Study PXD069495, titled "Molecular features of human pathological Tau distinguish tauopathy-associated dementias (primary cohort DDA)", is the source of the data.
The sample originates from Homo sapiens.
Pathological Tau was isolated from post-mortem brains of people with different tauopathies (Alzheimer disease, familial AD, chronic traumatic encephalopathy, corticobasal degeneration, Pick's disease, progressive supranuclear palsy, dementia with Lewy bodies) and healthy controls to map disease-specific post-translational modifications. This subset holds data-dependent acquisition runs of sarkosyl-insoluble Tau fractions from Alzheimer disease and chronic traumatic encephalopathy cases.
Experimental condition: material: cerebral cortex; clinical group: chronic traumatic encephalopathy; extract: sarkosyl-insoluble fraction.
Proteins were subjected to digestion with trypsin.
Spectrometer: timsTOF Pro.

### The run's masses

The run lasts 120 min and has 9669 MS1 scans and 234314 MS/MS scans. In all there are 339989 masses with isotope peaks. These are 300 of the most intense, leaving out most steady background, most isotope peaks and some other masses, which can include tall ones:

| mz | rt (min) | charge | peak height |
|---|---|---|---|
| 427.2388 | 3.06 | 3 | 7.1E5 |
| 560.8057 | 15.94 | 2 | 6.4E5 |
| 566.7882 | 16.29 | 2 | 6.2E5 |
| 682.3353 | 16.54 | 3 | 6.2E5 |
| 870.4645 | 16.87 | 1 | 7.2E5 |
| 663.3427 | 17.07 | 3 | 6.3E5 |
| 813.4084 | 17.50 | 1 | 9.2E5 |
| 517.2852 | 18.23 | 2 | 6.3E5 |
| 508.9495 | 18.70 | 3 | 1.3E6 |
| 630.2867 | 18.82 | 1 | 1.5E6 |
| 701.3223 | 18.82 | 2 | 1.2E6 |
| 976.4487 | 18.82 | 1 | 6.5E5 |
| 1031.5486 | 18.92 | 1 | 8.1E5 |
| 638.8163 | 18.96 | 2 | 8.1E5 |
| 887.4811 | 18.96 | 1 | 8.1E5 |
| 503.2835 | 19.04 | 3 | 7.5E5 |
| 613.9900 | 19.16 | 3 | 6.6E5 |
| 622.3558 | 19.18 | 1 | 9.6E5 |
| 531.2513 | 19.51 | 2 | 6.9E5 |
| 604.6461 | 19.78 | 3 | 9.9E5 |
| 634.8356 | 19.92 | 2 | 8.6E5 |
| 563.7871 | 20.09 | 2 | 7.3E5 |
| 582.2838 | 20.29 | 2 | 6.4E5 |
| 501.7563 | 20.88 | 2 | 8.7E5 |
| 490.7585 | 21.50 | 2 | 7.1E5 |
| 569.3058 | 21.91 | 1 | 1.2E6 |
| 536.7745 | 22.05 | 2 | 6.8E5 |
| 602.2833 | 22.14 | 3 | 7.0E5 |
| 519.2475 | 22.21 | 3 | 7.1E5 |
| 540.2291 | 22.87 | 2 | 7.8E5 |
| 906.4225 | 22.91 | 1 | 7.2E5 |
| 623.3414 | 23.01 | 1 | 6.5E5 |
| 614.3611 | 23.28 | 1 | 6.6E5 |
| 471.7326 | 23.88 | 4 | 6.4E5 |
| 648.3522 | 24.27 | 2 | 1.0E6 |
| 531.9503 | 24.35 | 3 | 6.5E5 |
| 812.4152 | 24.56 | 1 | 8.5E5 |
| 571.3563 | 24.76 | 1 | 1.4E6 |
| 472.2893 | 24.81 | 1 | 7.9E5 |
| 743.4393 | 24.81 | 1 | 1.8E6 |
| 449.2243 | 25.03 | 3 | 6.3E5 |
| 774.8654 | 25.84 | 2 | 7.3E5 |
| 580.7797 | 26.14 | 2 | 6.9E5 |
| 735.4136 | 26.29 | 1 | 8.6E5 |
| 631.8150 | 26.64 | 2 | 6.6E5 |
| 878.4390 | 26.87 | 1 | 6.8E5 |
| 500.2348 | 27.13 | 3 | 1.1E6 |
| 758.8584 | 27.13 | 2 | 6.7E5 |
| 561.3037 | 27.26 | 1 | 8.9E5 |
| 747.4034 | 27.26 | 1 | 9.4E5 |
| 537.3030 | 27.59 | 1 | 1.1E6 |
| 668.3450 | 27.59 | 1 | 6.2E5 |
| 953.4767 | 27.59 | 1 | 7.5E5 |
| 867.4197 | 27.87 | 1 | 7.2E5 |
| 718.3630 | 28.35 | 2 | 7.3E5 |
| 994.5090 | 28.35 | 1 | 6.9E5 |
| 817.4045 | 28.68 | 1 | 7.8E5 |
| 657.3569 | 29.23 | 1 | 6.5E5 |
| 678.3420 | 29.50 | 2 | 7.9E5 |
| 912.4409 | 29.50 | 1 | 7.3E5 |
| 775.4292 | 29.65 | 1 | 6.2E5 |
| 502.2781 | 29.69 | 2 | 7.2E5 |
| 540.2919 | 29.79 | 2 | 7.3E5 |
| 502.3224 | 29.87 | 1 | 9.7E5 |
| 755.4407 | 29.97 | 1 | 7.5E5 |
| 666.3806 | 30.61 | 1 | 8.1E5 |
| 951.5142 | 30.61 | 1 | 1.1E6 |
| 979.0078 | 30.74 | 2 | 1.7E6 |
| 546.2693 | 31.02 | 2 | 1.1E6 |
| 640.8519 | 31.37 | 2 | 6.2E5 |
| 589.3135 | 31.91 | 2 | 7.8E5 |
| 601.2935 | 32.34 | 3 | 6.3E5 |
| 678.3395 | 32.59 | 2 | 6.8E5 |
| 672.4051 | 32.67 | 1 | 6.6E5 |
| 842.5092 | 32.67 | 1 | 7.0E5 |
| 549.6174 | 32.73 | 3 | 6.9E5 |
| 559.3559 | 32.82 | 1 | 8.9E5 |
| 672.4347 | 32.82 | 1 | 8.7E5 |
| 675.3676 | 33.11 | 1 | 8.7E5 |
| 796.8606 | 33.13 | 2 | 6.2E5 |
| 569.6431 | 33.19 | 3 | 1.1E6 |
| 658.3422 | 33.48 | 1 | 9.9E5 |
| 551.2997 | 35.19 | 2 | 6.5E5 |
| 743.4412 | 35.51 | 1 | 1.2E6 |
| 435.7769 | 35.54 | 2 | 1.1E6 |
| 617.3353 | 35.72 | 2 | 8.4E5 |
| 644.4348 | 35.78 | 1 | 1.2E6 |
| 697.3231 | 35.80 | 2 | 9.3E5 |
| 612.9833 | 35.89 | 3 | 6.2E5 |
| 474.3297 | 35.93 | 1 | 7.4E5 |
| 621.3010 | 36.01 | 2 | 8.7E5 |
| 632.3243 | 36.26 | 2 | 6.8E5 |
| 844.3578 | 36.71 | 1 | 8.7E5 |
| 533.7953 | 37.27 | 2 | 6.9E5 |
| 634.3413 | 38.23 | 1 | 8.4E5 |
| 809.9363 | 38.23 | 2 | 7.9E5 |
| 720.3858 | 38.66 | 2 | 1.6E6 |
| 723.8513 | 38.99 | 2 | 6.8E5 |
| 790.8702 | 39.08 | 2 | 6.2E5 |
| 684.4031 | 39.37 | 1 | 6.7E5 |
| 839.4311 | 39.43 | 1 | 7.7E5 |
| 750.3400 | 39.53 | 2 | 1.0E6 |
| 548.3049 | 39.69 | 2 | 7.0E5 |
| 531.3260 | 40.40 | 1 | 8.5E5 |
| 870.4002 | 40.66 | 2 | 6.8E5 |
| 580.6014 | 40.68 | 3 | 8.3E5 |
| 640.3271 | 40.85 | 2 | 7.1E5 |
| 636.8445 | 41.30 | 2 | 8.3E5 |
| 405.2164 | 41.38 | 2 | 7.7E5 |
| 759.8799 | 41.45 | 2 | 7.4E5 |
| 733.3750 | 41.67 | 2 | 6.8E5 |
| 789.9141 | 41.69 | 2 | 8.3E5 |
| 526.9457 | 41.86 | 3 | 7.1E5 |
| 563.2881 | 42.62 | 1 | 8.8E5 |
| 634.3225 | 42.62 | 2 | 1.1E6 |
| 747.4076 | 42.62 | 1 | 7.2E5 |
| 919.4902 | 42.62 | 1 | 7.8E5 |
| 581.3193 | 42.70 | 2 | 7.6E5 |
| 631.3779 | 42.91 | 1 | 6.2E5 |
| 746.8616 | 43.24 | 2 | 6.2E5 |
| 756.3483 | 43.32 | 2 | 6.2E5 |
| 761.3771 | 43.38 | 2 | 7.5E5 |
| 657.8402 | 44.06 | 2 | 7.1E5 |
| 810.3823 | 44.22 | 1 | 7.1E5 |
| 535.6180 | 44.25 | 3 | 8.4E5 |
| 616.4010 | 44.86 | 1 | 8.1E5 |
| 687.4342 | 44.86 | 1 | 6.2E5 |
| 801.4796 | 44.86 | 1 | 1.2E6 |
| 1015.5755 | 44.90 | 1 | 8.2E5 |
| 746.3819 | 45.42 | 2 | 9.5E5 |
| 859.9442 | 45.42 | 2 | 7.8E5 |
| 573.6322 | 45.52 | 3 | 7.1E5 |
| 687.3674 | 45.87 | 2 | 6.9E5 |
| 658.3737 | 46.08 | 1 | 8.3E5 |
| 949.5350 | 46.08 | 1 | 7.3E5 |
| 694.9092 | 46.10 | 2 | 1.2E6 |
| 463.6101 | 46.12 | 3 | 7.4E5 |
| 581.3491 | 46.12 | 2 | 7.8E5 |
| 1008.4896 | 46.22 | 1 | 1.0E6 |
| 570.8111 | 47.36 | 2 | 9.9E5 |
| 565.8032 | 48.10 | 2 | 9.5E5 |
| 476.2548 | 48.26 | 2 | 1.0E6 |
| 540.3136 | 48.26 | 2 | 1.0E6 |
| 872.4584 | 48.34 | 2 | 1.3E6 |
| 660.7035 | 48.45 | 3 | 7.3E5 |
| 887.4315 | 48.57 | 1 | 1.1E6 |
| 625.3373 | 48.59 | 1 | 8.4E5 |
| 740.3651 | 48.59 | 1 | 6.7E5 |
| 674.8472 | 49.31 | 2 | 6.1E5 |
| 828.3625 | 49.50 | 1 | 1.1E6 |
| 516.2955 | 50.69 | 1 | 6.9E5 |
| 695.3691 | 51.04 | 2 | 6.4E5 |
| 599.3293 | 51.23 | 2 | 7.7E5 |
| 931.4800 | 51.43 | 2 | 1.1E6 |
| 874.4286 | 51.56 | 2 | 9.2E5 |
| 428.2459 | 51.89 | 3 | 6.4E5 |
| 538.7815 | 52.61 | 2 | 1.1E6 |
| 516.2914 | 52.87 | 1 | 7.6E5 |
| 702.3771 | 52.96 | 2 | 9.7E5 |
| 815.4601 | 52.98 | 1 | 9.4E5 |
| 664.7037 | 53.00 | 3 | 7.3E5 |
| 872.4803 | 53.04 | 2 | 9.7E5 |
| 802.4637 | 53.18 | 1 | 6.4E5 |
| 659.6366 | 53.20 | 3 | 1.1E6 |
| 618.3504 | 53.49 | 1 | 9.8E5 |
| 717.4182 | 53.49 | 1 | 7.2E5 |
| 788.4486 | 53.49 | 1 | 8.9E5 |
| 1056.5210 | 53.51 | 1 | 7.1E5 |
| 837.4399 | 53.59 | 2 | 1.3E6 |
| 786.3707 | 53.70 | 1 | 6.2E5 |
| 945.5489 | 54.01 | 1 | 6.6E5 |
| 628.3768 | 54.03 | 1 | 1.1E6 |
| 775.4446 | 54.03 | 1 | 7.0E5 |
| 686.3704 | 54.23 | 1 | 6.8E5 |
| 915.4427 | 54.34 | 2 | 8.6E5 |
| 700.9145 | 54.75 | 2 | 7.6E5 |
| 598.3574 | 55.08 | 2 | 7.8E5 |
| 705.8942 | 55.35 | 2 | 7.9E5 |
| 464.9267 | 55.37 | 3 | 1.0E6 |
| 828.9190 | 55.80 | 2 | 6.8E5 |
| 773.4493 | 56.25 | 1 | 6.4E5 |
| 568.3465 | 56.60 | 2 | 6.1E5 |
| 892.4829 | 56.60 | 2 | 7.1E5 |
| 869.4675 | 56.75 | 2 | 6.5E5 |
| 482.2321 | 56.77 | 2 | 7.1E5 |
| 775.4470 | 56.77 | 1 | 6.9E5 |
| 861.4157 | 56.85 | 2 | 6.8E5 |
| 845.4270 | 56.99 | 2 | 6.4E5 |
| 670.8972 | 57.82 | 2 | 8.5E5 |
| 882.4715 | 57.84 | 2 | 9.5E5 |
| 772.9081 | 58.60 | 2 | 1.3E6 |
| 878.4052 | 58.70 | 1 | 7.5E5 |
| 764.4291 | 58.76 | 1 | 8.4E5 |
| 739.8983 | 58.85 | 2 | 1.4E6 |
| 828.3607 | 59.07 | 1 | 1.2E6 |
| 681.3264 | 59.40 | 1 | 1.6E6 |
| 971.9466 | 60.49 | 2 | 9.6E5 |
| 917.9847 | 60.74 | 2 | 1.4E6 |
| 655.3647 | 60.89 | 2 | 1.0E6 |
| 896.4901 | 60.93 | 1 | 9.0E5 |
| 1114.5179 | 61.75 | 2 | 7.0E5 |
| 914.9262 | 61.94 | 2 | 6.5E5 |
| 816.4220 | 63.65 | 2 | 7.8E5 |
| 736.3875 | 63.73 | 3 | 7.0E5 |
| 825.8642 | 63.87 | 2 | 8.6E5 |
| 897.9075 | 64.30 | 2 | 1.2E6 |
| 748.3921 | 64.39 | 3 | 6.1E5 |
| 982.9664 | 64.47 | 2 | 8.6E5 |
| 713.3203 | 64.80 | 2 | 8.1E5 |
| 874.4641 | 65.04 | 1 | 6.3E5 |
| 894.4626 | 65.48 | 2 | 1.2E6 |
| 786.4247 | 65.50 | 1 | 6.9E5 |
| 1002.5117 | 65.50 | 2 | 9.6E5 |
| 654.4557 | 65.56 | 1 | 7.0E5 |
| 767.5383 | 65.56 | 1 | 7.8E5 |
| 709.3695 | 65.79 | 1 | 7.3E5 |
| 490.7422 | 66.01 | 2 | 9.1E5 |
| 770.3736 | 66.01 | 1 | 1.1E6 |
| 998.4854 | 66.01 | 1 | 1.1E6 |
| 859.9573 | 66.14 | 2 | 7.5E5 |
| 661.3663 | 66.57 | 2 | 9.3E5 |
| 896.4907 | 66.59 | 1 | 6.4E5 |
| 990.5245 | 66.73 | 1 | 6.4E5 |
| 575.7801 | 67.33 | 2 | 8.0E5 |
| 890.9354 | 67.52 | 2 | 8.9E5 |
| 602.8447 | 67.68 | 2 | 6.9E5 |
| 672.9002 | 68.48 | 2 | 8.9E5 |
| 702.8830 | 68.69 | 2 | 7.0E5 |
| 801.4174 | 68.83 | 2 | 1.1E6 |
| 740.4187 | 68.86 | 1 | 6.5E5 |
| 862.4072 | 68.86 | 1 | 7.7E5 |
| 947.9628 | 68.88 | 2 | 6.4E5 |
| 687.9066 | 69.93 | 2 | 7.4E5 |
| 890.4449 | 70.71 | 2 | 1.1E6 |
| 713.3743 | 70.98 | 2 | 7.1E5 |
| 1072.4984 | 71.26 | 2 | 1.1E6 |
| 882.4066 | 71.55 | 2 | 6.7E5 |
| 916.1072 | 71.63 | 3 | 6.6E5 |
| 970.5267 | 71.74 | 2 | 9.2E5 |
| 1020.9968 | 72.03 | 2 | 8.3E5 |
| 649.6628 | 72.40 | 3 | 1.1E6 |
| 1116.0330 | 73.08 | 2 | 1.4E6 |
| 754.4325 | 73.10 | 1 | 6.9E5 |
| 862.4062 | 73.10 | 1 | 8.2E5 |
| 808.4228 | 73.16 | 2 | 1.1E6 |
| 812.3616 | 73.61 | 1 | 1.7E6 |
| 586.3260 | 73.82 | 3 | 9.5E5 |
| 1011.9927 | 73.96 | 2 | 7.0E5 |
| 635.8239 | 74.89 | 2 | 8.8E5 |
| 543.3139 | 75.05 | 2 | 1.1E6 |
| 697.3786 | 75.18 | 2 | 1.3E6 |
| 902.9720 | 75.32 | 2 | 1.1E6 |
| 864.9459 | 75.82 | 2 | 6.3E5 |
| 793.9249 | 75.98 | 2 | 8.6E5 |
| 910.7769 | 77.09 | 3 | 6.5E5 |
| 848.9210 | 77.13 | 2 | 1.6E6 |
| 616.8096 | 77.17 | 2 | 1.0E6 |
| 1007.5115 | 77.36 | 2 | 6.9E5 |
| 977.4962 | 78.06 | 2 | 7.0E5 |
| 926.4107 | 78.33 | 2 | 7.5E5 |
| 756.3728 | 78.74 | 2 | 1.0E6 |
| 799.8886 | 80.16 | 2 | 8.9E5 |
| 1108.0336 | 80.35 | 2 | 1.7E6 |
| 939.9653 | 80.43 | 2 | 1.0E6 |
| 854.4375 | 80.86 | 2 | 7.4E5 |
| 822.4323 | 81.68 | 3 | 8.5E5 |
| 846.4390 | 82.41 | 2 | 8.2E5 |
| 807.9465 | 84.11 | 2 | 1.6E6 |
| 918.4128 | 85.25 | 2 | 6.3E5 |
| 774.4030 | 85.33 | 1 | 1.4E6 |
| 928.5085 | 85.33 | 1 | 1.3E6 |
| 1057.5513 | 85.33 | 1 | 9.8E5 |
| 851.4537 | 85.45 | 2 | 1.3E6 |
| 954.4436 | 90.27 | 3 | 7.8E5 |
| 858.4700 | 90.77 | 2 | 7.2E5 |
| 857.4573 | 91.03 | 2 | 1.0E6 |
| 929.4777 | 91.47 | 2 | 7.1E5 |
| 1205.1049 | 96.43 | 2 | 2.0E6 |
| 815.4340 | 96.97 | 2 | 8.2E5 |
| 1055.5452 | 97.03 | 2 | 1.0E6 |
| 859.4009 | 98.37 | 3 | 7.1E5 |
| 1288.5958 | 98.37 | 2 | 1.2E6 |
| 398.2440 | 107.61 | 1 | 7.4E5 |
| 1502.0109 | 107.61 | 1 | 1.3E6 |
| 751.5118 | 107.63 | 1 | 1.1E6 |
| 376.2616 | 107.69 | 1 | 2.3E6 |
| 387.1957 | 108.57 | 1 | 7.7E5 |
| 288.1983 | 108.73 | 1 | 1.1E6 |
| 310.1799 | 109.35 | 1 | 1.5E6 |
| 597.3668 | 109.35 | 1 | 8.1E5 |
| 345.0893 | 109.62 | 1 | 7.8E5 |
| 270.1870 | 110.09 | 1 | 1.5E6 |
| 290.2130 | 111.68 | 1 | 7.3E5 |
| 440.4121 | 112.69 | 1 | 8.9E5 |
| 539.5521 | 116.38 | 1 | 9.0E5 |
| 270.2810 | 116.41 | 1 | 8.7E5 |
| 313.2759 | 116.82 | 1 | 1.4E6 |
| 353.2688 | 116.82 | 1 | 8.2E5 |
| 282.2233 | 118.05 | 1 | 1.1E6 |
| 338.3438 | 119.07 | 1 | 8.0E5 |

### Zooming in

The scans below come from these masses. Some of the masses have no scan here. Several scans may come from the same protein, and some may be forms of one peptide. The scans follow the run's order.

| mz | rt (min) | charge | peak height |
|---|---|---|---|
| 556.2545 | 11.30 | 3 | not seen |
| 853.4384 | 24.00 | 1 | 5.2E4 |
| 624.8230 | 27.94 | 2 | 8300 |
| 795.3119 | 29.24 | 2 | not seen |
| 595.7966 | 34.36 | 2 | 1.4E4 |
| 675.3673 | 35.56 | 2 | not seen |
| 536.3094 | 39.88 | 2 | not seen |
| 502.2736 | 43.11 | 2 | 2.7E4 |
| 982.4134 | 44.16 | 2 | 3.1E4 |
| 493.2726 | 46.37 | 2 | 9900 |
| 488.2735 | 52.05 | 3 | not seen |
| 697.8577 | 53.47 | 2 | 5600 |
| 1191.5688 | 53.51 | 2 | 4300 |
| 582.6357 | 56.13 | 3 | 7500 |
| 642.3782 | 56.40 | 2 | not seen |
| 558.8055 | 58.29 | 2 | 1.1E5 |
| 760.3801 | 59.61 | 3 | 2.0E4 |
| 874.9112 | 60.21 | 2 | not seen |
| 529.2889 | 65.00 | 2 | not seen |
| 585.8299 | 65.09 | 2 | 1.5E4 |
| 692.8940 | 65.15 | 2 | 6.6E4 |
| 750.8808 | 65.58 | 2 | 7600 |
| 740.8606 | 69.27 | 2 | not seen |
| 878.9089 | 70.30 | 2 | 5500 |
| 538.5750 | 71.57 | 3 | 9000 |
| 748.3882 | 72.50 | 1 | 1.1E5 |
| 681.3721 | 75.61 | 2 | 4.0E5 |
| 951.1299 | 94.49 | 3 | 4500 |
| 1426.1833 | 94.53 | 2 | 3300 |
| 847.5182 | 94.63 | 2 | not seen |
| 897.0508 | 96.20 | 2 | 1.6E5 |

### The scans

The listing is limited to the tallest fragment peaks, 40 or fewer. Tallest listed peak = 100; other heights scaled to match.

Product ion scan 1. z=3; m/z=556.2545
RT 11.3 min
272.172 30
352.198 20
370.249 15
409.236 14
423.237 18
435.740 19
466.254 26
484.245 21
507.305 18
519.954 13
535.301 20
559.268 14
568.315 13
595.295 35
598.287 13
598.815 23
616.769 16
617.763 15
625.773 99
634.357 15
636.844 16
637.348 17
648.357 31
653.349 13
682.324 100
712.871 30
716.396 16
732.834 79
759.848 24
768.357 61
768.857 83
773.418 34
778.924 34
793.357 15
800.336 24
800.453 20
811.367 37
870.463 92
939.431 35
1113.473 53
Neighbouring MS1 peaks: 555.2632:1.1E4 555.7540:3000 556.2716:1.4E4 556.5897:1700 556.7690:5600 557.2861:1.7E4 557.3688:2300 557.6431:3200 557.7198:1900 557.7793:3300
What it could be:
1. MATLHC[Propionamide]QESEGHPR | 0.99
Protein: Junctional adhesion molecule C (JAM3, Q9BX67)
Ions assigned: y2 at 272.172 | internal-TLH at 352.198 | y3 at 409.236 | internal-ATLH at 423.237 | y4 at 466.254 | y5 at 595.295 | y10-H2O(2+) at 616.769 | y10(2+) at 625.773 | y6 at 682.324 | y12(2+) at 732.834 | y13-NH3(2+) at 759.848 | y13(2+) at 768.357 | y13(2+) 13C at 768.857 | y7-H2O at 793.357 | y7 at 811.367 | y8 at 939.431 | y9 at 1113.473

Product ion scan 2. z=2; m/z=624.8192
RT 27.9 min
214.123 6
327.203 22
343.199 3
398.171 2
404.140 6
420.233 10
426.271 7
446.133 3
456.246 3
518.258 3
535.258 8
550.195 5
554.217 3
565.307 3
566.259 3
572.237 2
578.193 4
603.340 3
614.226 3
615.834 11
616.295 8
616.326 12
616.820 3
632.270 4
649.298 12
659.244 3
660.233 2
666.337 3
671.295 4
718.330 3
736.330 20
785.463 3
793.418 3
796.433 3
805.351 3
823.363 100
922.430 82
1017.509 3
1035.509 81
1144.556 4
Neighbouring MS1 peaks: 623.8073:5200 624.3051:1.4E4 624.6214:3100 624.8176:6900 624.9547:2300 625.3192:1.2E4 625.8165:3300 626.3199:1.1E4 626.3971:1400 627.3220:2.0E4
What it could be:
1. NVLVSSNDC[Propionamide]VK | 0.99
Protein: Focal adhesion kinase 1 (PTK2, Q05397)
Ions assigned: b3 at 327.203 | internal-SSND at 404.140 | y3 at 420.233 | b4 at 426.271 | y9(2+) at 518.258 | y4 at 535.258 | y5-NH3 at 632.270 | y5 at 649.298 | y6 at 736.330 | y7-H2O at 805.351 | y7 at 823.363 | y8 at 922.430 | y9-H2O at 1017.509 | y9 at 1035.509

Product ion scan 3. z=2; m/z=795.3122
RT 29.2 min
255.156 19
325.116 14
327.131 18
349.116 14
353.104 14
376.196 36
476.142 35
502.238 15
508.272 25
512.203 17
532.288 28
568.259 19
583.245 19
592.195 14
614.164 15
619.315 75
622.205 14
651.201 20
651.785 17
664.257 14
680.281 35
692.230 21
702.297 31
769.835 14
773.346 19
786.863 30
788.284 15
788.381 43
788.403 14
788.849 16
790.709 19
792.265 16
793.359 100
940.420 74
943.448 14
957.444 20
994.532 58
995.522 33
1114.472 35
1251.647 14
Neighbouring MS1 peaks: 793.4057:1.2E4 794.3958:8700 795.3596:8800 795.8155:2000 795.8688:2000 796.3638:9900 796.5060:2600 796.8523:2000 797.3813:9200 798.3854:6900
What it could be:
1. GC[Propionamide]DEC[Propionamide]FC[Propionamide]SGVSNR | 0.99
Protein: Laminin subunit alpha-2 (LAMA2, P24043)
Ions assigned: y3 at 376.196 | b4 at 476.142 | y5 at 532.288 | y6 at 619.315 | y7 at 793.359 | y8 at 940.420 | y9 at 1114.472

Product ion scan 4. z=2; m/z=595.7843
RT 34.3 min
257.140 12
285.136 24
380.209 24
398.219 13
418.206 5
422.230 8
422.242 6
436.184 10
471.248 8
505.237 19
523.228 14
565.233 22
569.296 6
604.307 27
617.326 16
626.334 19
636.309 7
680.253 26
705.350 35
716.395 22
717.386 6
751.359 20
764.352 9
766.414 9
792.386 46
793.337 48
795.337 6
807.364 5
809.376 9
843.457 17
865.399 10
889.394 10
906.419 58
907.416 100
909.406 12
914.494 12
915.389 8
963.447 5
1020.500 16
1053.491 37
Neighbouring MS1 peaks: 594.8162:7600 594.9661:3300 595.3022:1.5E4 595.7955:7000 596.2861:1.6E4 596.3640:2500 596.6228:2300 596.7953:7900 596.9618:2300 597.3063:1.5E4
What it could be:
1. HFILDEC[Propionamide]DK | 0.99
Protein: Spliceosome RNA helicase DDX39B (DDX39B, Q13838)
Ions assigned: a2 at 257.140 | b2 at 285.136 | b3-H2O at 380.209 | b3 at 398.219 | y3 at 436.184 | y4 at 565.233 | b5 at 626.334 | y5 at 680.253 | y6 at 793.337 | y7-NH3 at 889.394 | y7 at 906.419 | y8 at 1053.491
Further peaks fit a co-eluting peptide: GIIDSTVSDQR (2+), giving y3 at 418.206 | y4 at 505.237 | y5 at 604.307 | y6 at 705.350 | y7 at 792.386 | y8 at 907.416 | y9 at 1020.500

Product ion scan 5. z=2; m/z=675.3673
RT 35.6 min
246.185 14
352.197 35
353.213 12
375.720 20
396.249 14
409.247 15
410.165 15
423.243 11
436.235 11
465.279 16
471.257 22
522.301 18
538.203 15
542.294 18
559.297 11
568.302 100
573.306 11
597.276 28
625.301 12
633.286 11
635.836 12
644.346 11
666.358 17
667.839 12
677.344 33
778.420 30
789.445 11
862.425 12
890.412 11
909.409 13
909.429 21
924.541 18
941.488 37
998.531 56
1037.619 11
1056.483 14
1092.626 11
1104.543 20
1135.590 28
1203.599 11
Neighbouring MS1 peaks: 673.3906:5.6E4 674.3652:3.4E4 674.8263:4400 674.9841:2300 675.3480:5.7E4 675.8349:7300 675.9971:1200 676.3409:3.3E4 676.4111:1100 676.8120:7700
What it could be:
1. TLHGLQQYYVK | 0.99
Protein: Spliceosome RNA helicase DDX39B (DDX39B, Q13838) (or a close relative)
Ions assigned: y2 at 246.185 | b3 at 352.197 | y3 at 409.247 | y7(2+) at 471.257 | b5 at 522.301 | y9(2+) at 568.302 | p-H2O(2+) at 666.358 | b7 at 778.420 | b8 at 941.488 | y8 at 998.531 | b9 at 1104.543 | y9 at 1135.590 | b10 at 1203.599

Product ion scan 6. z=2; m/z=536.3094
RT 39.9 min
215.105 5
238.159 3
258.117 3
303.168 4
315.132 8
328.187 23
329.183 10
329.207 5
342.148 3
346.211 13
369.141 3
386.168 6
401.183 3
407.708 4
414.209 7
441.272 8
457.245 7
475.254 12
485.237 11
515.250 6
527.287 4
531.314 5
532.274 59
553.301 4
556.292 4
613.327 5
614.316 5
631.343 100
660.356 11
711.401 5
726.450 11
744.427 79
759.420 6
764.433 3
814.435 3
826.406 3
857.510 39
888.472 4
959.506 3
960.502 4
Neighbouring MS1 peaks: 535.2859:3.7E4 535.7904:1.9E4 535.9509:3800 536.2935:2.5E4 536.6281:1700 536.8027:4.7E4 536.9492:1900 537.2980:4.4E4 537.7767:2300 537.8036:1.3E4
What it could be:
1. DVILVGEQAK | 0.99
Protein: Guanylate cyclase soluble subunit alpha-2 (GUCY1A2, P33402)
Ions assigned: b2 at 215.105 | internal-GEQ at 315.132 | b3 at 328.187 | y3-NH3 at 329.183 | y3 at 346.211 | internal-GEQA at 386.168 | b4 at 441.272 | y4-H2O at 457.245 | y4 at 475.254 | y5-NH3 at 515.250 | y5 at 532.274 | y6-H2O at 613.327 | y6-NH3 at 614.316 | y6 at 631.343 | y7 at 744.427 | y8 at 857.510
Further peaks fit a co-eluting peptide: LAEVEAALEK (2+), giving y5 at 531.314 | y6 at 660.356 | y8 at 888.472 | y9 at 959.506

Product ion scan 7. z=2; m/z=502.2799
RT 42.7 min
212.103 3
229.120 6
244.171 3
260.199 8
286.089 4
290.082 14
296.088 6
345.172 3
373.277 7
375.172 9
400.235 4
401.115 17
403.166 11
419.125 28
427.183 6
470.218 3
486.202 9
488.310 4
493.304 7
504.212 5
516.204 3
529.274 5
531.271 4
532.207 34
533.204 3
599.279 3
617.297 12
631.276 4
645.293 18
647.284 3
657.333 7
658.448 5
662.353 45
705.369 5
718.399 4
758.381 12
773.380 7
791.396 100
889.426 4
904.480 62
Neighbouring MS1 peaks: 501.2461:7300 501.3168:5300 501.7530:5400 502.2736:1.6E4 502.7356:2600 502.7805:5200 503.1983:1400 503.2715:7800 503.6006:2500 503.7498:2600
What it could be:
1. VLEC[Propionamide]DIIK | 0.99
Protein: RNA-binding protein 4 (RBM4, Q9BWF3) (or a close relative)
Ions assigned: internal-DI at 229.120 | y2 at 260.199 | internal-C[Propionamide]D at 290.082 | y3 at 373.277 | internal-EC[Propionamide]D-H2O at 401.115 | internal-C[Propionamide]DI at 403.166 | internal-EC[Propionamide]D at 419.125 | y4 at 488.310 | internal-LEC[Propionamide]D at 532.207 | b5 at 631.276 | y5 at 662.353 | y6-H2O at 773.380 | y6 at 791.396 | y7 at 904.480

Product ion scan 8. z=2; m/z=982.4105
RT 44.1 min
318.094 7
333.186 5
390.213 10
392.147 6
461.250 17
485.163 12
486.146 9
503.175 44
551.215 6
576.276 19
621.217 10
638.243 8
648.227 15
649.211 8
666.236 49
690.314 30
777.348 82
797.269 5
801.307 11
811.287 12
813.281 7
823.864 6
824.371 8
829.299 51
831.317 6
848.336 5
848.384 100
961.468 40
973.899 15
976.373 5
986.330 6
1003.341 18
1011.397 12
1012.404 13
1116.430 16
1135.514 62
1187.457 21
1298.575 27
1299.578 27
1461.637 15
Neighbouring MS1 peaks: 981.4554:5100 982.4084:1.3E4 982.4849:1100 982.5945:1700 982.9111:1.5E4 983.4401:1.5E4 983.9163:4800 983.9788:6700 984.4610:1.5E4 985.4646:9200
What it could be:
1. DDSGQYYC[Propionamide]IASNDAGSAR | 0.99
Protein: Junctional adhesion molecule C (JAM3, Q9BX67)
Ions assigned: b3 at 318.094 | y3 at 333.186 | y4 at 390.213 | y5 at 461.250 | b5-H2O at 485.163 | b5-NH3 at 486.146 | b5 at 503.175 | y6 at 576.276 | a6 at 638.243 | b6-H2O at 648.227 | b6-NH3 at 649.211 | b6 at 666.236 | y7 at 690.314 | y8 at 777.348 | a7 at 801.307 | b7-H2O at 811.287 | y15(2+) at 823.864 | y15(2+) 13C at 824.371 | b7 at 829.299 | y9 at 848.384 | y10 at 961.468 | p-NH3(2+) at 973.899 | b8-NH3 at 986.330 | b8 at 1003.341 | b9 at 1116.430 | y11 at 1135.514 | b10 at 1187.457 | y12 at 1298.575 | y12 13C at 1299.578 | y13 at 1461.637

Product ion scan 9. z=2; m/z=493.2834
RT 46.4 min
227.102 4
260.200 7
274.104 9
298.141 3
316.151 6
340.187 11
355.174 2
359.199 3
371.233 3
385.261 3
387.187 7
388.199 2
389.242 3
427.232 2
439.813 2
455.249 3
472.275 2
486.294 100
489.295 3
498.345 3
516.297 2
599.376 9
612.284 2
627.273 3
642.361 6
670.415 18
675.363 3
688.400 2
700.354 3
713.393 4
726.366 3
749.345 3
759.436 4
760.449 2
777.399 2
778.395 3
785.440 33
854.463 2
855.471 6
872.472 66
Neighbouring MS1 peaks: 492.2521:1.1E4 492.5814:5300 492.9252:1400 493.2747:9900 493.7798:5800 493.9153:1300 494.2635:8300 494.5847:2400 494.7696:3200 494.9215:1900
What it could be:
1. ISDAIPELK | 0.99
Protein: Malate dehydrogenase, mitochondrial (MDH2, P40926)
Ions assigned: internal-PE at 227.102 | y2 at 260.200 | internal-SDA at 274.104 | b3-H2O at 298.141 | b3 at 316.151 | internal-IPE at 340.187 | y3-H2O at 371.233 | b4 at 387.187 | y3 at 389.242 | y4 at 486.294 | y5 at 599.376 | y6 at 670.415 | b7 at 726.366 | y7 at 785.440 | y8-H2O at 854.463 | y8 at 872.472

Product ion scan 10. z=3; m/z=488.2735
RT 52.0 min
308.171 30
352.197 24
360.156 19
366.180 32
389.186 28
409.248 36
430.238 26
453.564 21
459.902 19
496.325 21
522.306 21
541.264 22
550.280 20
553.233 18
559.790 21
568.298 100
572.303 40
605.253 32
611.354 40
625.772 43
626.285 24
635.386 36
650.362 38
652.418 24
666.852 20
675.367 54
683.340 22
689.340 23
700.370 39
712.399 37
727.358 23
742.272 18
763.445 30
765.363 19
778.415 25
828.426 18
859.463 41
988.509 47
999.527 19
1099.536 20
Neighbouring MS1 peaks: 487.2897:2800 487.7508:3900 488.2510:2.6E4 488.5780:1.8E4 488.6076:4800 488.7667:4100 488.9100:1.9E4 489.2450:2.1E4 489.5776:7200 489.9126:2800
Against scan 5, this peptide measures about 113.08 Da heavier. Recurring here: scan 5's y3 and y9(2+). Shifted by that mass: scan 5's b5 to 635.386 (b6 here).
What it could be:
1. LTLHGLQQYYVK | 0.99
Protein: Spliceosome RNA helicase DDX39B (DDX39B, Q13838) (or a close relative)
Ions assigned: internal-LHG at 308.171 | internal-TLH at 352.197 | y3 at 409.248 | b5 at 522.306 | y9-NH3(2+) at 559.790 | y9(2+) at 568.298 | y4 at 572.303 | b6 at 635.386 | y11-NH3(2+) at 666.852 | y11(2+) at 675.367 | y5-NH3 at 683.340 | y5 at 700.370 | b7 at 763.445 | y6 at 828.426
Further peaks fit a co-eluting peptide: SPYQEFTDHLVK (3+), giving y4 at 496.325 | b5 at 605.253 | y5 at 611.354 | y6 at 712.399 | y7 at 859.463 | y8 at 988.509

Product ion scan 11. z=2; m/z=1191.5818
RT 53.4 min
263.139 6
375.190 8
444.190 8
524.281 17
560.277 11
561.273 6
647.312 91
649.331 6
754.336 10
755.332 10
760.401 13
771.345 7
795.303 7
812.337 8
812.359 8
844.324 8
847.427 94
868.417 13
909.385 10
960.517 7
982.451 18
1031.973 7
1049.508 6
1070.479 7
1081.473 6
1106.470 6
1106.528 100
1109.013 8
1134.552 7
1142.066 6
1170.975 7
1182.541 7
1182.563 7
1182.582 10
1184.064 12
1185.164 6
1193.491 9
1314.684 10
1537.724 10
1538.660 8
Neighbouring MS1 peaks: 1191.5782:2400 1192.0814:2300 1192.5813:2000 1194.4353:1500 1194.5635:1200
What it could be:
1. VAPQQDDLDSPQQISISNAEAR | 0.90
Protein: Laminin subunit alpha-2 (LAMA2, P24043)
Ions assigned: b5 at 524.281 | y5 at 560.277 | y6 at 647.312 | b7 at 754.336 | y7 at 760.401 | y8 at 847.427 | y9 at 960.517 | b9 at 982.451 | y20(2+) at 1106.528 | y21(2+) at 1142.066 | p-H2O(2+) at 1182.582

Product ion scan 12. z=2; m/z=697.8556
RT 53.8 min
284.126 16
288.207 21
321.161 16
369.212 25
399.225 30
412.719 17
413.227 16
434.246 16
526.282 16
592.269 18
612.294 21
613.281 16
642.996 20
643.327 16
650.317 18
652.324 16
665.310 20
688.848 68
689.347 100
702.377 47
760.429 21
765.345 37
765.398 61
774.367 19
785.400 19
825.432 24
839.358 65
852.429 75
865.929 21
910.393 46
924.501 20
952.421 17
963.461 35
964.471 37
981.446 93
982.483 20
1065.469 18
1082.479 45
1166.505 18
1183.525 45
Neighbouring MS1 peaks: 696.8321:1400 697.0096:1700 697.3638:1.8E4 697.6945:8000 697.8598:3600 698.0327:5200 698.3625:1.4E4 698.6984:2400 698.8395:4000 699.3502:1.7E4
What it could be:
1. QATLESPSFLC[Propionamide]K | 0.90
Protein: Guanylate cyclase soluble subunit alpha-2 (GUCY1A2, P33402)
Ions assigned: b3-NH3 at 284.126 | y2 at 321.161 | y3 at 434.246 | b6-H2O at 612.294 | b6-NH3 at 613.281 | p-H2O(2+) at 688.848 | p-NH3(2+) at 689.347 | y6 at 765.398 | y7 at 852.429 | y8-H2O at 963.461 | y8-H2O 13C at 964.471

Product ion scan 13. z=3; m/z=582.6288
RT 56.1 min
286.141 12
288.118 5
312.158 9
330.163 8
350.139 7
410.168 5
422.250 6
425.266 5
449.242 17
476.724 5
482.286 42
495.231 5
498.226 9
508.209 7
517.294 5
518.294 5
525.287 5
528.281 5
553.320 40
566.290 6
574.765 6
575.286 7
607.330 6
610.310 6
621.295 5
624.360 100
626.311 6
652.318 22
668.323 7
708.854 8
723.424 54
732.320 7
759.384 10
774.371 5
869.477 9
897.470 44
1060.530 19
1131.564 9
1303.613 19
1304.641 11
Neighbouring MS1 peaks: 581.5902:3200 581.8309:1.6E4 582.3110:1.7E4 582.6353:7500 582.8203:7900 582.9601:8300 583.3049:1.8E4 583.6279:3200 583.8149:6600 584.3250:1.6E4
What it could be:
1. VETIGDAYC[Propionamide]VAAGLHR | 0.99
Protein: Guanylate cyclase soluble subunit alpha-2 (GUCY1A2, P33402)
Ions assigned: internal-IGD at 286.141 | b3-H2O at 312.158 | b3 at 330.163 | y3 at 425.266 | y8(2+) at 449.242 | y4 at 482.286 | y5 at 553.320 | y10(2+) at 566.290 | y6-NH3 at 607.330 | y6 at 624.360 | y12(2+) at 652.318 | b7-H2O at 668.323 | y13(2+) at 708.854 | y7 at 723.424 | y14(2+) at 759.384 | y8 at 897.470 | y9 at 1060.530 | y10 at 1131.564 | y12 at 1303.613

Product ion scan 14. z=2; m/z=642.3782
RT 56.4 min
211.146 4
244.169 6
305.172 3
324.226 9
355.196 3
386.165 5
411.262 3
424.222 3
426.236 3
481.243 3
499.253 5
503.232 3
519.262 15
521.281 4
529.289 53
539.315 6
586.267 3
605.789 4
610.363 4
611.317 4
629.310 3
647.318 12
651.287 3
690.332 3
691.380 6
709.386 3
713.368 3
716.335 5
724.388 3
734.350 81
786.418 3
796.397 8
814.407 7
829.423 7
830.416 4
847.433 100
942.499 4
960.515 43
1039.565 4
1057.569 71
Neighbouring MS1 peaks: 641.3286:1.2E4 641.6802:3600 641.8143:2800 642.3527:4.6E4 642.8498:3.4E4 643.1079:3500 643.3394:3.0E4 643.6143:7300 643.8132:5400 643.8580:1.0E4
What it could be:
1. IIPLISQC[Propionamide]TPK | 0.99
Protein: Malate dehydrogenase, mitochondrial (MDH2, P40926)
Ions assigned: internal-IP at 211.146 | y2 at 244.169 | b3 at 324.226 | internal-PLIS at 411.262 | y7(2+) at 424.222 | y4 at 519.262 | y9(2+) at 529.289 | internal-PLISQ at 539.315 | y5-H2O at 629.310 | y5 at 647.318 | internal-PLISQC[Propionamide] at 713.368 | y6-H2O at 716.335 | y6 at 734.350 | y7-H2O at 829.423 | y7-NH3 at 830.416 | y7 at 847.433 | y8-H2O at 942.499 | y8 at 960.515 | y9-H2O at 1039.565 | y9 at 1057.569

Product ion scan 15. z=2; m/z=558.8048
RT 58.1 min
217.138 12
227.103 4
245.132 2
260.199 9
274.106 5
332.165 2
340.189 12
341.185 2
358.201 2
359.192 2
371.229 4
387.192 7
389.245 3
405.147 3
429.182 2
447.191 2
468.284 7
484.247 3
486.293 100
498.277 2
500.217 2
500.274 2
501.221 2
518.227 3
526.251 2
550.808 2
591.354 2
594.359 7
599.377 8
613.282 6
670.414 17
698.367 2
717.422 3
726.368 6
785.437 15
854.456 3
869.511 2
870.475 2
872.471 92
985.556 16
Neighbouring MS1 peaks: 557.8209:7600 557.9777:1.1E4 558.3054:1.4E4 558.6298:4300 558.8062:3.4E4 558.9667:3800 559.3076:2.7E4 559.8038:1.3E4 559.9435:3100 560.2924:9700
Relative to scan 9, this peptide measures about 131.04 Da heavier. The peaks in common include scan 9's y2, y3, y4, y5, y6, y7 and y8. Moved by the same mass: scan 9's b3 to 447.191 (b4 here), b4 to 518.227 (b5 here).
What it could be:
1. MISDAIPELK | 0.99
Protein: Malate dehydrogenase, mitochondrial (MDH2, P40926)
Ions assigned: a2 at 217.138 | internal-PE at 227.103 | b2 at 245.132 | y2 at 260.199 | internal-SDA at 274.106 | b3 at 332.165 | internal-IPE at 340.189 | y3-H2O at 371.229 | y3 at 389.245 | b4-H2O at 429.182 | b4 at 447.191 | y4-H2O at 468.284 | y4 at 486.293 | b5-H2O at 500.217 | b5 at 518.227 | y5 at 599.377 | y6 at 670.414 | y7 at 785.437 | y8-H2O at 854.456 | y8 at 872.471 | y9 at 985.556

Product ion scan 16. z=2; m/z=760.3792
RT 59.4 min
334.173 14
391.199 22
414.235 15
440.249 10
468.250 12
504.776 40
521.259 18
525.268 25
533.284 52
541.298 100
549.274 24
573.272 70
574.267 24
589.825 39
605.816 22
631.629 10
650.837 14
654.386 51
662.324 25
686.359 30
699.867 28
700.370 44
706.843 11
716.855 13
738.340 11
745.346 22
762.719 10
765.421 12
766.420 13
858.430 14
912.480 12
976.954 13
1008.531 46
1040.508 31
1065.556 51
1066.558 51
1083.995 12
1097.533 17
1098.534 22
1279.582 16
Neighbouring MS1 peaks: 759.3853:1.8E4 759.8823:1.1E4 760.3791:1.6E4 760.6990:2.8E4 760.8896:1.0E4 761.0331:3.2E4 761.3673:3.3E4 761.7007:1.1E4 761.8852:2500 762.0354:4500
What it could be: no reliable match

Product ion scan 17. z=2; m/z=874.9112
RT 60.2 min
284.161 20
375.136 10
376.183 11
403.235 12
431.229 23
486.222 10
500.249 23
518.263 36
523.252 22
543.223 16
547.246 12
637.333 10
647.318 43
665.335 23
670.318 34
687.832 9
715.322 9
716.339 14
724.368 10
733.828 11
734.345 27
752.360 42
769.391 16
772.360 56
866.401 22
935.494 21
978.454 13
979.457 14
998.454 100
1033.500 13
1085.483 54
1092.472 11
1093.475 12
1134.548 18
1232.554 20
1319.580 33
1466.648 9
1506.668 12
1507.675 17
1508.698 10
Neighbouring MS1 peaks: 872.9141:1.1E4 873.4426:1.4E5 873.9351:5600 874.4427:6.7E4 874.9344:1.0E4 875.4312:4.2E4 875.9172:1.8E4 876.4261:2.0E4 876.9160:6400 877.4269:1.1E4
What it could be:
1. IQDEQTTYVFFDNK at M+1 | 0.85
2. another sequence or form | 0.15
Protein: Junctional adhesion molecule C (JAM3, Q9BX67)
Ions assigned: y3 at 376.183 | b4 at 486.222 | y4 at 523.252 | y5 at 670.318 | b6 at 715.322 | y6-NH3 at 752.360 | y6 at 769.391 | y8 at 1033.500 | y9 at 1134.548 | y12 at 1506.668 | y12 13C at 1507.675

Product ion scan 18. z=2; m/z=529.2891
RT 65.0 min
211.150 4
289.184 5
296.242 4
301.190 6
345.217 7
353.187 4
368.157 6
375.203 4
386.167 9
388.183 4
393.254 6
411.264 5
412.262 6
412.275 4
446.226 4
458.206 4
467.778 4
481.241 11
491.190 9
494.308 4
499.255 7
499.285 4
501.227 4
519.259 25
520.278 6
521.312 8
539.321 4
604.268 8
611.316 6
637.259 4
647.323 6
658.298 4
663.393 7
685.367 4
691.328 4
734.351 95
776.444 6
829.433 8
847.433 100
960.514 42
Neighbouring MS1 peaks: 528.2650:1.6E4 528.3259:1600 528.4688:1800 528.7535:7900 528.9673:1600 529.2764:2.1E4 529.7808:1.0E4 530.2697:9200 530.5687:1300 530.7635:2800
Against scan 14, this peptide measures about 226.18 Da lighter. Shared peaks include scan 14's y4, y5, y6, y7 and y8.
What it could be:
1. PLISQC[Propionamide]TPK | 0.99
Protein: Malate dehydrogenase, mitochondrial (MDH2, P40926)
Ions assigned: y3 at 345.217 | b4-H2O at 393.254 | b4 at 411.264 | internal-SQC[Propionamide]T at 491.190 | y4 at 519.259 | p-H2O(2+) at 520.278 | b5-H2O at 521.312 | b5 at 539.321 | y5 at 647.323 | y6 at 734.351 | y7-H2O at 829.433 | y7 at 847.433 | y8 at 960.514

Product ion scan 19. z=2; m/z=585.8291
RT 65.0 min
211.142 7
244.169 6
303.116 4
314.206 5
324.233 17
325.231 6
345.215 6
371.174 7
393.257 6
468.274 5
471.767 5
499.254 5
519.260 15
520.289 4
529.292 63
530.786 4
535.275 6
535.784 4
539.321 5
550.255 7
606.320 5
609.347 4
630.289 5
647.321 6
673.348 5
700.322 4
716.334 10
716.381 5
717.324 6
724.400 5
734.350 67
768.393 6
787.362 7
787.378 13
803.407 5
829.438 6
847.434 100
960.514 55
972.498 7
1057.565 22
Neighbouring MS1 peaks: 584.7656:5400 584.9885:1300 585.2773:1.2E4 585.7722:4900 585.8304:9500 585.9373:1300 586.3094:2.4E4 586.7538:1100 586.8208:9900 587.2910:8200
Compared with scan 18, the neutral mass is about 113.08 Da heavier. The peaks in common include that scan's y3, y4, y5, y6, y7 and y8.
What it could be:
1. IPLISQC[Propionamide]TPK | 0.99
Protein: Malate dehydrogenase, mitochondrial (MDH2, P40926)
Ions assigned: b2 at 211.142 | y2 at 244.169 | internal-LIS at 314.206 | b3 at 324.233 | y3 at 345.215 | y4 at 519.260 | y9-H2O(2+) at 520.289 | y9(2+) at 529.292 | internal-PLISQ at 539.321 | y5-NH3 at 630.289 | y5 at 647.321 | y6-H2O at 716.334 | y6-NH3 at 717.324 | y6 at 734.350 | y7-H2O at 829.438 | y7 at 847.434 | y8 at 960.514 | y9 at 1057.565

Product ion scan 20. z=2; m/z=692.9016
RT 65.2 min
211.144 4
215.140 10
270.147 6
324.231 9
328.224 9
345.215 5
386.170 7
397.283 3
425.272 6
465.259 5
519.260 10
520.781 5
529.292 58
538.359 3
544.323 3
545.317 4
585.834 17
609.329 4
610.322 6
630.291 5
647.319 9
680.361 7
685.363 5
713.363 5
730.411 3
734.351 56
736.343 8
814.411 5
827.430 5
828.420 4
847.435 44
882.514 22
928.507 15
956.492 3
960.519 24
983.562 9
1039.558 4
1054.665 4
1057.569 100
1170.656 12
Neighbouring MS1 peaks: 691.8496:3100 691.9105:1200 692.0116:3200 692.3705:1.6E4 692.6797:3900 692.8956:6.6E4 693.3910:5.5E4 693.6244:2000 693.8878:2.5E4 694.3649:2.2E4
Relative to scan 14, the neutral mass is about 101.05 Da heavier. Recurring here: scan 14's y4, y5, y6, y7, y8, y9 and y9(2+). Moved by the same mass: that scan's b3 to 425.272 (b4 here), y2 to 345.215 (y3 here).
What it could be:
1. TIIPLISQC[Propionamide]TPK | 0.99
Protein: Malate dehydrogenase, mitochondrial (MDH2, P40926)
Ions assigned: internal-IP at 211.144 | b2 at 215.140 | internal-IIP at 324.231 | b3 at 328.224 | y3 at 345.215 | a4 at 397.283 | b4 at 425.272 | y4 at 519.260 | y9-NH3(2+) at 520.781 | y9(2+) at 529.292 | b5 at 538.359 | y10(2+) at 585.834 | y5-NH3 at 630.291 | y5 at 647.319 | internal-PLISQC[Propionamide] at 713.363 | y6 at 734.351 | y7 at 847.435 | y8 at 960.519 | y9-H2O at 1039.558 | y9 at 1057.569 | y10 at 1170.656

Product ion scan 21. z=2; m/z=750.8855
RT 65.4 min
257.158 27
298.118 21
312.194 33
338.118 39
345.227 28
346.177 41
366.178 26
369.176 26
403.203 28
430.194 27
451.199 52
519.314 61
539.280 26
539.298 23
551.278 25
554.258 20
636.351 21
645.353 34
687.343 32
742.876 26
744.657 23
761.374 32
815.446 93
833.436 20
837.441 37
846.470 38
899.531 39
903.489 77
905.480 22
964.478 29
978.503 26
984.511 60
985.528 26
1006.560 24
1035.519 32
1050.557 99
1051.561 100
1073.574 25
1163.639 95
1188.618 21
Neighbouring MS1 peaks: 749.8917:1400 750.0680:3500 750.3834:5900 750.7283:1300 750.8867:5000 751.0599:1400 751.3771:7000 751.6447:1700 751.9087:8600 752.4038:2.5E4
What it could be:
1. YC[Propionamide]LFGNNVTLASK | 0.90
Protein: Guanylate cyclase soluble subunit alpha-2 (GUCY1A2, P33402)
Ions assigned: b2 at 338.118 | b3 at 451.199 | y5 at 519.314 | y8 at 846.470 | y9 at 903.489 | y10 at 1050.557 | y10 13C at 1051.561 | y11 at 1163.639

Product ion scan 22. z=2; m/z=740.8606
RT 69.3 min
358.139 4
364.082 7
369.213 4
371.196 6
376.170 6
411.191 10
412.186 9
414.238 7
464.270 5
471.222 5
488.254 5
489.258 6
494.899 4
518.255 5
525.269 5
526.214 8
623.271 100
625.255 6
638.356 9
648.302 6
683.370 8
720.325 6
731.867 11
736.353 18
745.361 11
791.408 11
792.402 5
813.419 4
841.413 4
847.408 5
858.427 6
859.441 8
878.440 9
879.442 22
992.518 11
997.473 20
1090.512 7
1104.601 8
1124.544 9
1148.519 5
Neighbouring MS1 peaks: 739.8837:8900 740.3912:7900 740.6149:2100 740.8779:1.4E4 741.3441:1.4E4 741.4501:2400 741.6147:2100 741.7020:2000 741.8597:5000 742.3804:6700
What it could be:
1. GYLGPEQLPDC[Trioxidation]LK | 0.85
2. another sequence or form | 0.15
Protein: Malate dehydrogenase, mitochondrial (MDH2, P40926)
Ions assigned: internal-PDC[Trioxidation] at 364.082 | y3 at 411.191 | internal-GPEQ at 412.186 | b5 at 488.254 | y4 at 526.214 | y5 at 623.271 | y6 at 736.353 | b7 at 745.361 | b8-NH3 at 841.413 | b8 at 858.427 | y9 at 1090.512

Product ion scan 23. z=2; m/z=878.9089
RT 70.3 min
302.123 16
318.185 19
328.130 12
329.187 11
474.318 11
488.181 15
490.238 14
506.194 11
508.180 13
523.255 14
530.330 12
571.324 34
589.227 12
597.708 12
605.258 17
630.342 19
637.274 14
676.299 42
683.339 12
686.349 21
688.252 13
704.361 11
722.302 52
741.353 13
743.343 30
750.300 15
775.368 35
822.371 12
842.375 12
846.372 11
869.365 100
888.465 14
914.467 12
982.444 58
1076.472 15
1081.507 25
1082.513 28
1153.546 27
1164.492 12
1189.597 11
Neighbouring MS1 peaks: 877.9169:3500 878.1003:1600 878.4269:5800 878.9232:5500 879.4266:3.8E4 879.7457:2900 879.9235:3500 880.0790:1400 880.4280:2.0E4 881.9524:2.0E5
What it could be:
1. VAFDGDAVLFSDESER | 0.90
Protein: Cytosolic 5'-nucleotidase 1A (NT5C1A, Q9BXI3)
Ions assigned: b3 at 318.185 | b5 at 490.238 | b6 at 605.258 | b7 at 676.299 | y6 at 722.302 | b8 at 775.368 | y7 at 869.365 | b9 at 888.465 | y8 at 982.444 | y9 at 1081.507 | y9 13C at 1082.513

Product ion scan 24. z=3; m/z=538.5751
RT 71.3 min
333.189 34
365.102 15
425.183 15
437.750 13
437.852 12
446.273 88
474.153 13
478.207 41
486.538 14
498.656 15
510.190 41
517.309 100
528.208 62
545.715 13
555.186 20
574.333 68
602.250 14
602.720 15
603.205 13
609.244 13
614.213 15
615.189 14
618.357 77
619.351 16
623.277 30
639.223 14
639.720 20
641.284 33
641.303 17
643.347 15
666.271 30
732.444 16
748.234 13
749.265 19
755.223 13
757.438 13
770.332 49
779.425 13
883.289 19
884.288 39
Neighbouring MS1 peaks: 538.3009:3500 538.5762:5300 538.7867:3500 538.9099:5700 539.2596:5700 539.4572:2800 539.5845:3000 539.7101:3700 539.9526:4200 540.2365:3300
What it could be:
1. VDFPQDQLTALTGR, carrying an iron(III) ion in place of three protons (+52.911 Da) at an undetermined site | 0.40
2. another sequence or form | 0.60
Protein: Malate dehydrogenase, mitochondrial (MDH2, P40926), if the peptide is right
Ions assigned: y3 at 333.189 | y4 at 446.273 | y5 at 517.309 | y6 at 618.357 | b6 at 755.223 | b7 at 883.289

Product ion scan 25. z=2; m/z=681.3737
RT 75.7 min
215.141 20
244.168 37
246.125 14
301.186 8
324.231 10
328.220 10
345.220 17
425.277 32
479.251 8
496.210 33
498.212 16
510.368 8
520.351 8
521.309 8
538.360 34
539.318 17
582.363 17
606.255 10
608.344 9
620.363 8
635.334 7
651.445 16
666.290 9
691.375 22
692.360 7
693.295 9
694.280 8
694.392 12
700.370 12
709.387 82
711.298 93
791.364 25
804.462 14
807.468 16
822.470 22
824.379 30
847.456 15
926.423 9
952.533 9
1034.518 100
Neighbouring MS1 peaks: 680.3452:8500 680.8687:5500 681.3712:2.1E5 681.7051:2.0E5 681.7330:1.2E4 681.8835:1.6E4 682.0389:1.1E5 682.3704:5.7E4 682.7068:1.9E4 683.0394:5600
Against scan 20, the neutral mass is about 23.06 Da lighter. The peaks in common include scan 20's b2, b3, b4 and b5. Shifted by that mass: scan 20's y4 to 496.210, y6 to 711.298, y7 to 824.379, y9 to 1034.518.
What it could be:
1. TIIPLISQC[Trioxidation]TPK | 0.90
Protein: Malate dehydrogenase, mitochondrial (MDH2, P40926)
Ions assigned: b2 at 215.141 | y2 at 244.168 | internal-IIP at 324.231 | b3 at 328.220 | b4 at 425.277 | y4 at 496.210 | a5 at 510.368 | b5-H2O at 520.351 | b5 at 538.360 | internal-PLISQ at 539.318 | y5-H2O at 606.255 | b6 at 651.445 | y6-H2O at 693.295 | y6-NH3 at 694.280 | y6 at 711.298 | y7 at 824.379 | y9 at 1034.518

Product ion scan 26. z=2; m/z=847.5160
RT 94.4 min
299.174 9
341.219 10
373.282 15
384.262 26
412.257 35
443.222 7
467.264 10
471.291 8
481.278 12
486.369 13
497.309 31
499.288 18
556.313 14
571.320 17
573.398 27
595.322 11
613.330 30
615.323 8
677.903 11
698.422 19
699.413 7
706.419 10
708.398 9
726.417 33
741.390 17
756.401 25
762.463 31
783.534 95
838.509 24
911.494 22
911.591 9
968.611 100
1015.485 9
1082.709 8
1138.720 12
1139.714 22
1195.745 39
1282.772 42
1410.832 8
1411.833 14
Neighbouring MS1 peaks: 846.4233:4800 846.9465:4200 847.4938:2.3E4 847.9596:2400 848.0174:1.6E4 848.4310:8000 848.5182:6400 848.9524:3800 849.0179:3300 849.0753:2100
What it could be:
1. AVLGASGGIGQPLSLLLK | 0.99
Protein: Malate dehydrogenase, mitochondrial (MDH2, P40926)
Ions assigned: internal-IGQ at 299.174 | b4 at 341.219 | y3 at 373.282 | a5 at 384.262 | b5 at 412.257 | a6 at 471.291 | b6-H2O at 481.278 | y4 at 486.369 | b6 at 499.288 | b7 at 556.313 | y5 at 573.398 | b8-H2O at 595.322 | b8 at 613.330 | a9 at 698.422 | b9-H2O at 708.398 | b9 at 726.417 | y16(2+) at 762.463 | y7 at 783.534 | p-H2O(2+) at 838.509 | b11 at 911.494 | y8 at 911.591 | y9 at 968.611 | y11 at 1138.720 | y12 at 1195.745 | y13 at 1282.772 | y15 at 1410.832

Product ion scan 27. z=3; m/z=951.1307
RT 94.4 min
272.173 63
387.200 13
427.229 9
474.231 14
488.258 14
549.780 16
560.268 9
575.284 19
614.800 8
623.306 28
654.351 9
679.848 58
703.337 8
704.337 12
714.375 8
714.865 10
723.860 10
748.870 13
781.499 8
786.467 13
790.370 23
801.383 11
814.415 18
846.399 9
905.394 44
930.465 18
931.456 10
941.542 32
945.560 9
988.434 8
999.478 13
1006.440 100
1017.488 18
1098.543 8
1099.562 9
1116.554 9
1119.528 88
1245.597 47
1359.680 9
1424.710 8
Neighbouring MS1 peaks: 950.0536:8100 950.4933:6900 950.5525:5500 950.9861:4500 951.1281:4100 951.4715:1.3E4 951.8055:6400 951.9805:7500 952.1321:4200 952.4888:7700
What it could be:
1. TPVVQEFESVELSC[Propionamide]IITDSQTSDPR | 0.99
Protein: Junctional adhesion molecule C (JAM3, Q9BX67)
Ions assigned: y2 at 272.173 | y3 at 387.200 | y4 at 474.231 | y10(2+) at 560.268 | y5 at 575.284 | b6 at 654.351 | y6 at 703.337 | y7 at 790.370 | y8 at 905.394 | b8 at 930.465 | y9-H2O at 988.434 | b9-H2O at 999.478 | y9 at 1006.440 | b9 at 1017.488 | b10-H2O at 1098.543 | b10 at 1116.554 | y10 at 1119.528 | b11 at 1245.597

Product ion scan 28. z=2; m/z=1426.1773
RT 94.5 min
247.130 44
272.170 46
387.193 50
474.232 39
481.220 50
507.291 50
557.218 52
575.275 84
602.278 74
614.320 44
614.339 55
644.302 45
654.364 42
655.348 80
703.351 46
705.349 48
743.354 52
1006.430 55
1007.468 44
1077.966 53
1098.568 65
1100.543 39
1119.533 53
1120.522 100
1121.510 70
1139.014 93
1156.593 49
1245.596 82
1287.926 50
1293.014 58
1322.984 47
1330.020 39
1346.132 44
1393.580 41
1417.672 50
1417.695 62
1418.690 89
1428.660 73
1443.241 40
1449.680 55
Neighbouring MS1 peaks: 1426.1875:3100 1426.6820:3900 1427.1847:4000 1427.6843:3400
The same neutral mass as scan 27, in a different charge state and at about the same time. Shared peaks include scan 27's b11, y2, y3, y4, y5, y9 and y10.
What it could be:
1. TPVVQEFESVELSC[Propionamide]IITDSQTSDPR | 0.90
Protein: Junctional adhesion molecule C (JAM3, Q9BX67)
Ions assigned: y2 at 272.170 | y3 at 387.193 | y4 at 474.232 | b5-H2O at 507.291 | y5 at 575.275 | y9 at 1006.430 | b10-H2O at 1098.568 | y10 at 1119.533 | b11 at 1245.596 | p-NH3(2+) at 1417.672 | b13-NH3 at 1428.660

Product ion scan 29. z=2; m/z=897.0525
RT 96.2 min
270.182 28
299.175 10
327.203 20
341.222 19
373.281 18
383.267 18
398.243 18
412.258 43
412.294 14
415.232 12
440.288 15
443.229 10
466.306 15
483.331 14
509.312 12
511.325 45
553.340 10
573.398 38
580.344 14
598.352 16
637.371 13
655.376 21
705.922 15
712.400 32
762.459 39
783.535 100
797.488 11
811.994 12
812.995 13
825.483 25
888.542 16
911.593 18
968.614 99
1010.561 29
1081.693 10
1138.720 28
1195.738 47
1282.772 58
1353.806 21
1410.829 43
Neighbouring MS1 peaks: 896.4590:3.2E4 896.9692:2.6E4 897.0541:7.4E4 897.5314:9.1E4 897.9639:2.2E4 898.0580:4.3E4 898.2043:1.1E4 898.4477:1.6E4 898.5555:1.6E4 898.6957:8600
Against scan 26, the neutral mass is about 99.07 Da heavier. Recurring here: that scan's y7, y8, y9, y11, y12, y13, y15 and y16(2+). Moved by the same mass: that scan's b4 to 440.288 (b5 here), b5 to 511.325 (b6 here), b6 to 598.352 (b7 here), b7 to 655.376 (b8 here), b8 to 712.400 (b9 here).
What it could be:
1. VAVLGASGGIGQPLSLLLK | 0.99
Protein: Malate dehydrogenase, mitochondrial (MDH2, P40926)
Ions assigned: b3 at 270.182 | y3 at 373.281 | b4 at 383.267 | a5 at 412.294 | b5 at 440.288 | a6 at 483.331 | b6 at 511.325 | y5 at 573.398 | b7-H2O at 580.344 | b7 at 598.352 | b8-H2O at 637.371 | b8 at 655.376 | y15(2+) at 705.922 | b9 at 712.400 | y16(2+) at 762.459 | y7 at 783.535 | a10 at 797.488 | y17(2+) at 811.994 | b10 at 825.483 | p-NH3(2+) at 888.542 | y8 at 911.593 | y9 at 968.614 | b12 at 1010.561 | y10 at 1081.693 | y11 at 1138.720 | y12 at 1195.738 | y13 at 1282.772 | y14 at 1353.806 | y15 at 1410.829

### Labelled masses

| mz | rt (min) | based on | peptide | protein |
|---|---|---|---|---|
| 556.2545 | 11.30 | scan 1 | MATLHC[Propionamide]QESEGHPR | JAM3 |
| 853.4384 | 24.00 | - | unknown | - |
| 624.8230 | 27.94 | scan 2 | NVLVSSNDC[Propionamide]VK | PTK2 |
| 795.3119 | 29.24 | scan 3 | GC[Propionamide]DEC[Propionamide]FC[Propionamide]SGVSNR | LAMA2 |
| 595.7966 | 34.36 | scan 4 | HFILDEC[Propionamide]DK | DDX39B |
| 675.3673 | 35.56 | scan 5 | TLHGLQQYYVK | DDX39B (or a close relative) |
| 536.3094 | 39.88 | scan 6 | DVILVGEQAK | GUCY1A2 |
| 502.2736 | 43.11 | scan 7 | VLEC[Propionamide]DIIK | RBM4 (or a close relative) |
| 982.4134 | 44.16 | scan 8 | DDSGQYYC[Propionamide]IASNDAGSAR | JAM3 |
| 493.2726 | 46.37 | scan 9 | ISDAIPELK | MDH2 |
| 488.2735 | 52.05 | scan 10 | LTLHGLQQYYVK | DDX39B (or a close relative) |
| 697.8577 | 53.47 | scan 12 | QATLESPSFLC[Propionamide]K | GUCY1A2 |
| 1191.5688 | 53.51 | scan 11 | VAPQQDDLDSPQQISISNAEAR | LAMA2 |
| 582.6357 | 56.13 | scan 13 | VETIGDAYC[Propionamide]VAAGLHR | GUCY1A2 |
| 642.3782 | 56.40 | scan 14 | IIPLISQC[Propionamide]TPK | MDH2 |
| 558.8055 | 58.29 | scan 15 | MISDAIPELK | MDH2 |
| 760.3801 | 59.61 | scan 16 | unknown | - |
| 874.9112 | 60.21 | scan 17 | IQDEQTTYVFFDNK at M+1 | JAM3 |
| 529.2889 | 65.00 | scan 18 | PLISQC[Propionamide]TPK | MDH2 |
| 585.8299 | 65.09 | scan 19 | IPLISQC[Propionamide]TPK | MDH2 |
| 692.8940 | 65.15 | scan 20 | TIIPLISQC[Propionamide]TPK | MDH2 |
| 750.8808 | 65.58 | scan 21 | YC[Propionamide]LFGNNVTLASK | GUCY1A2 |
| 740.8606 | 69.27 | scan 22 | GYLGPEQLPDC[Trioxidation]LK | MDH2 |
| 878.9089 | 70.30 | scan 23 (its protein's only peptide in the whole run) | VAFDGDAVLFSDESER | NT5C1A (rests on one peptide) |
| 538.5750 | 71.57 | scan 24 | VDFPQDQLTALTGR, carrying an iron(III) ion in place of three protons (+52.911 Da) at an undetermined site (only a guess) | MDH2, if the peptide is right |
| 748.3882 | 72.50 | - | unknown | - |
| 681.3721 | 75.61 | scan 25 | TIIPLISQC[Trioxidation]TPK | MDH2 |
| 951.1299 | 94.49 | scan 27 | TPVVQEFESVELSC[Propionamide]IITDSQTSDPR | JAM3 |
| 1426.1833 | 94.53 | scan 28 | TPVVQEFESVELSC[Propionamide]IITDSQTSDPR | JAM3 |
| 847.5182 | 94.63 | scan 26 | AVLGASGGIGQPLSLLLK | MDH2 |
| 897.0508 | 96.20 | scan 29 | VAVLGASGGIGQPLSLLLK | MDH2 |

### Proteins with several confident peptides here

- Scans 1, 8, 17, 27 and 28: 4 peptides of Junctional adhesion molecule C (JAM3, Q9BX67). These scans cover residues 40-64, 70-83, 155-168 and 212-229 of its 310 residues.
- Scans 3 and 11: 2 peptides of Laminin subunit alpha-2 (LAMA2, P24043). These scans cover residues 514-526 and 554-575 of its 3122 residues.
- Scans 4, 5 and 10: 3 peptides of Spliceosome RNA helicase DDX39B (DDX39B, Q13838). These scans cover residues 192-200 and 257-268 of its 428 residues. 2 of the peptides could also come from a close relative.
- Scans 6, 12, 13 and 21: 4 peptides of Guanylate cyclase soluble subunit alpha-2 (GUCY1A2, P33402). These scans cover residues 217-228, 451-460, 565-580 and 634-646 of its 732 residues.
- Scans 9, 14, 15, 18, 19, 20, 22, 25, 26 and 29: 9 peptides of Malate dehydrogenase, mitochondrial (MDH2, P40926). These scans cover residues 27-45, 79-91, 204-215 and 315-324 of its 338 residues. Scan 24 may belong here too.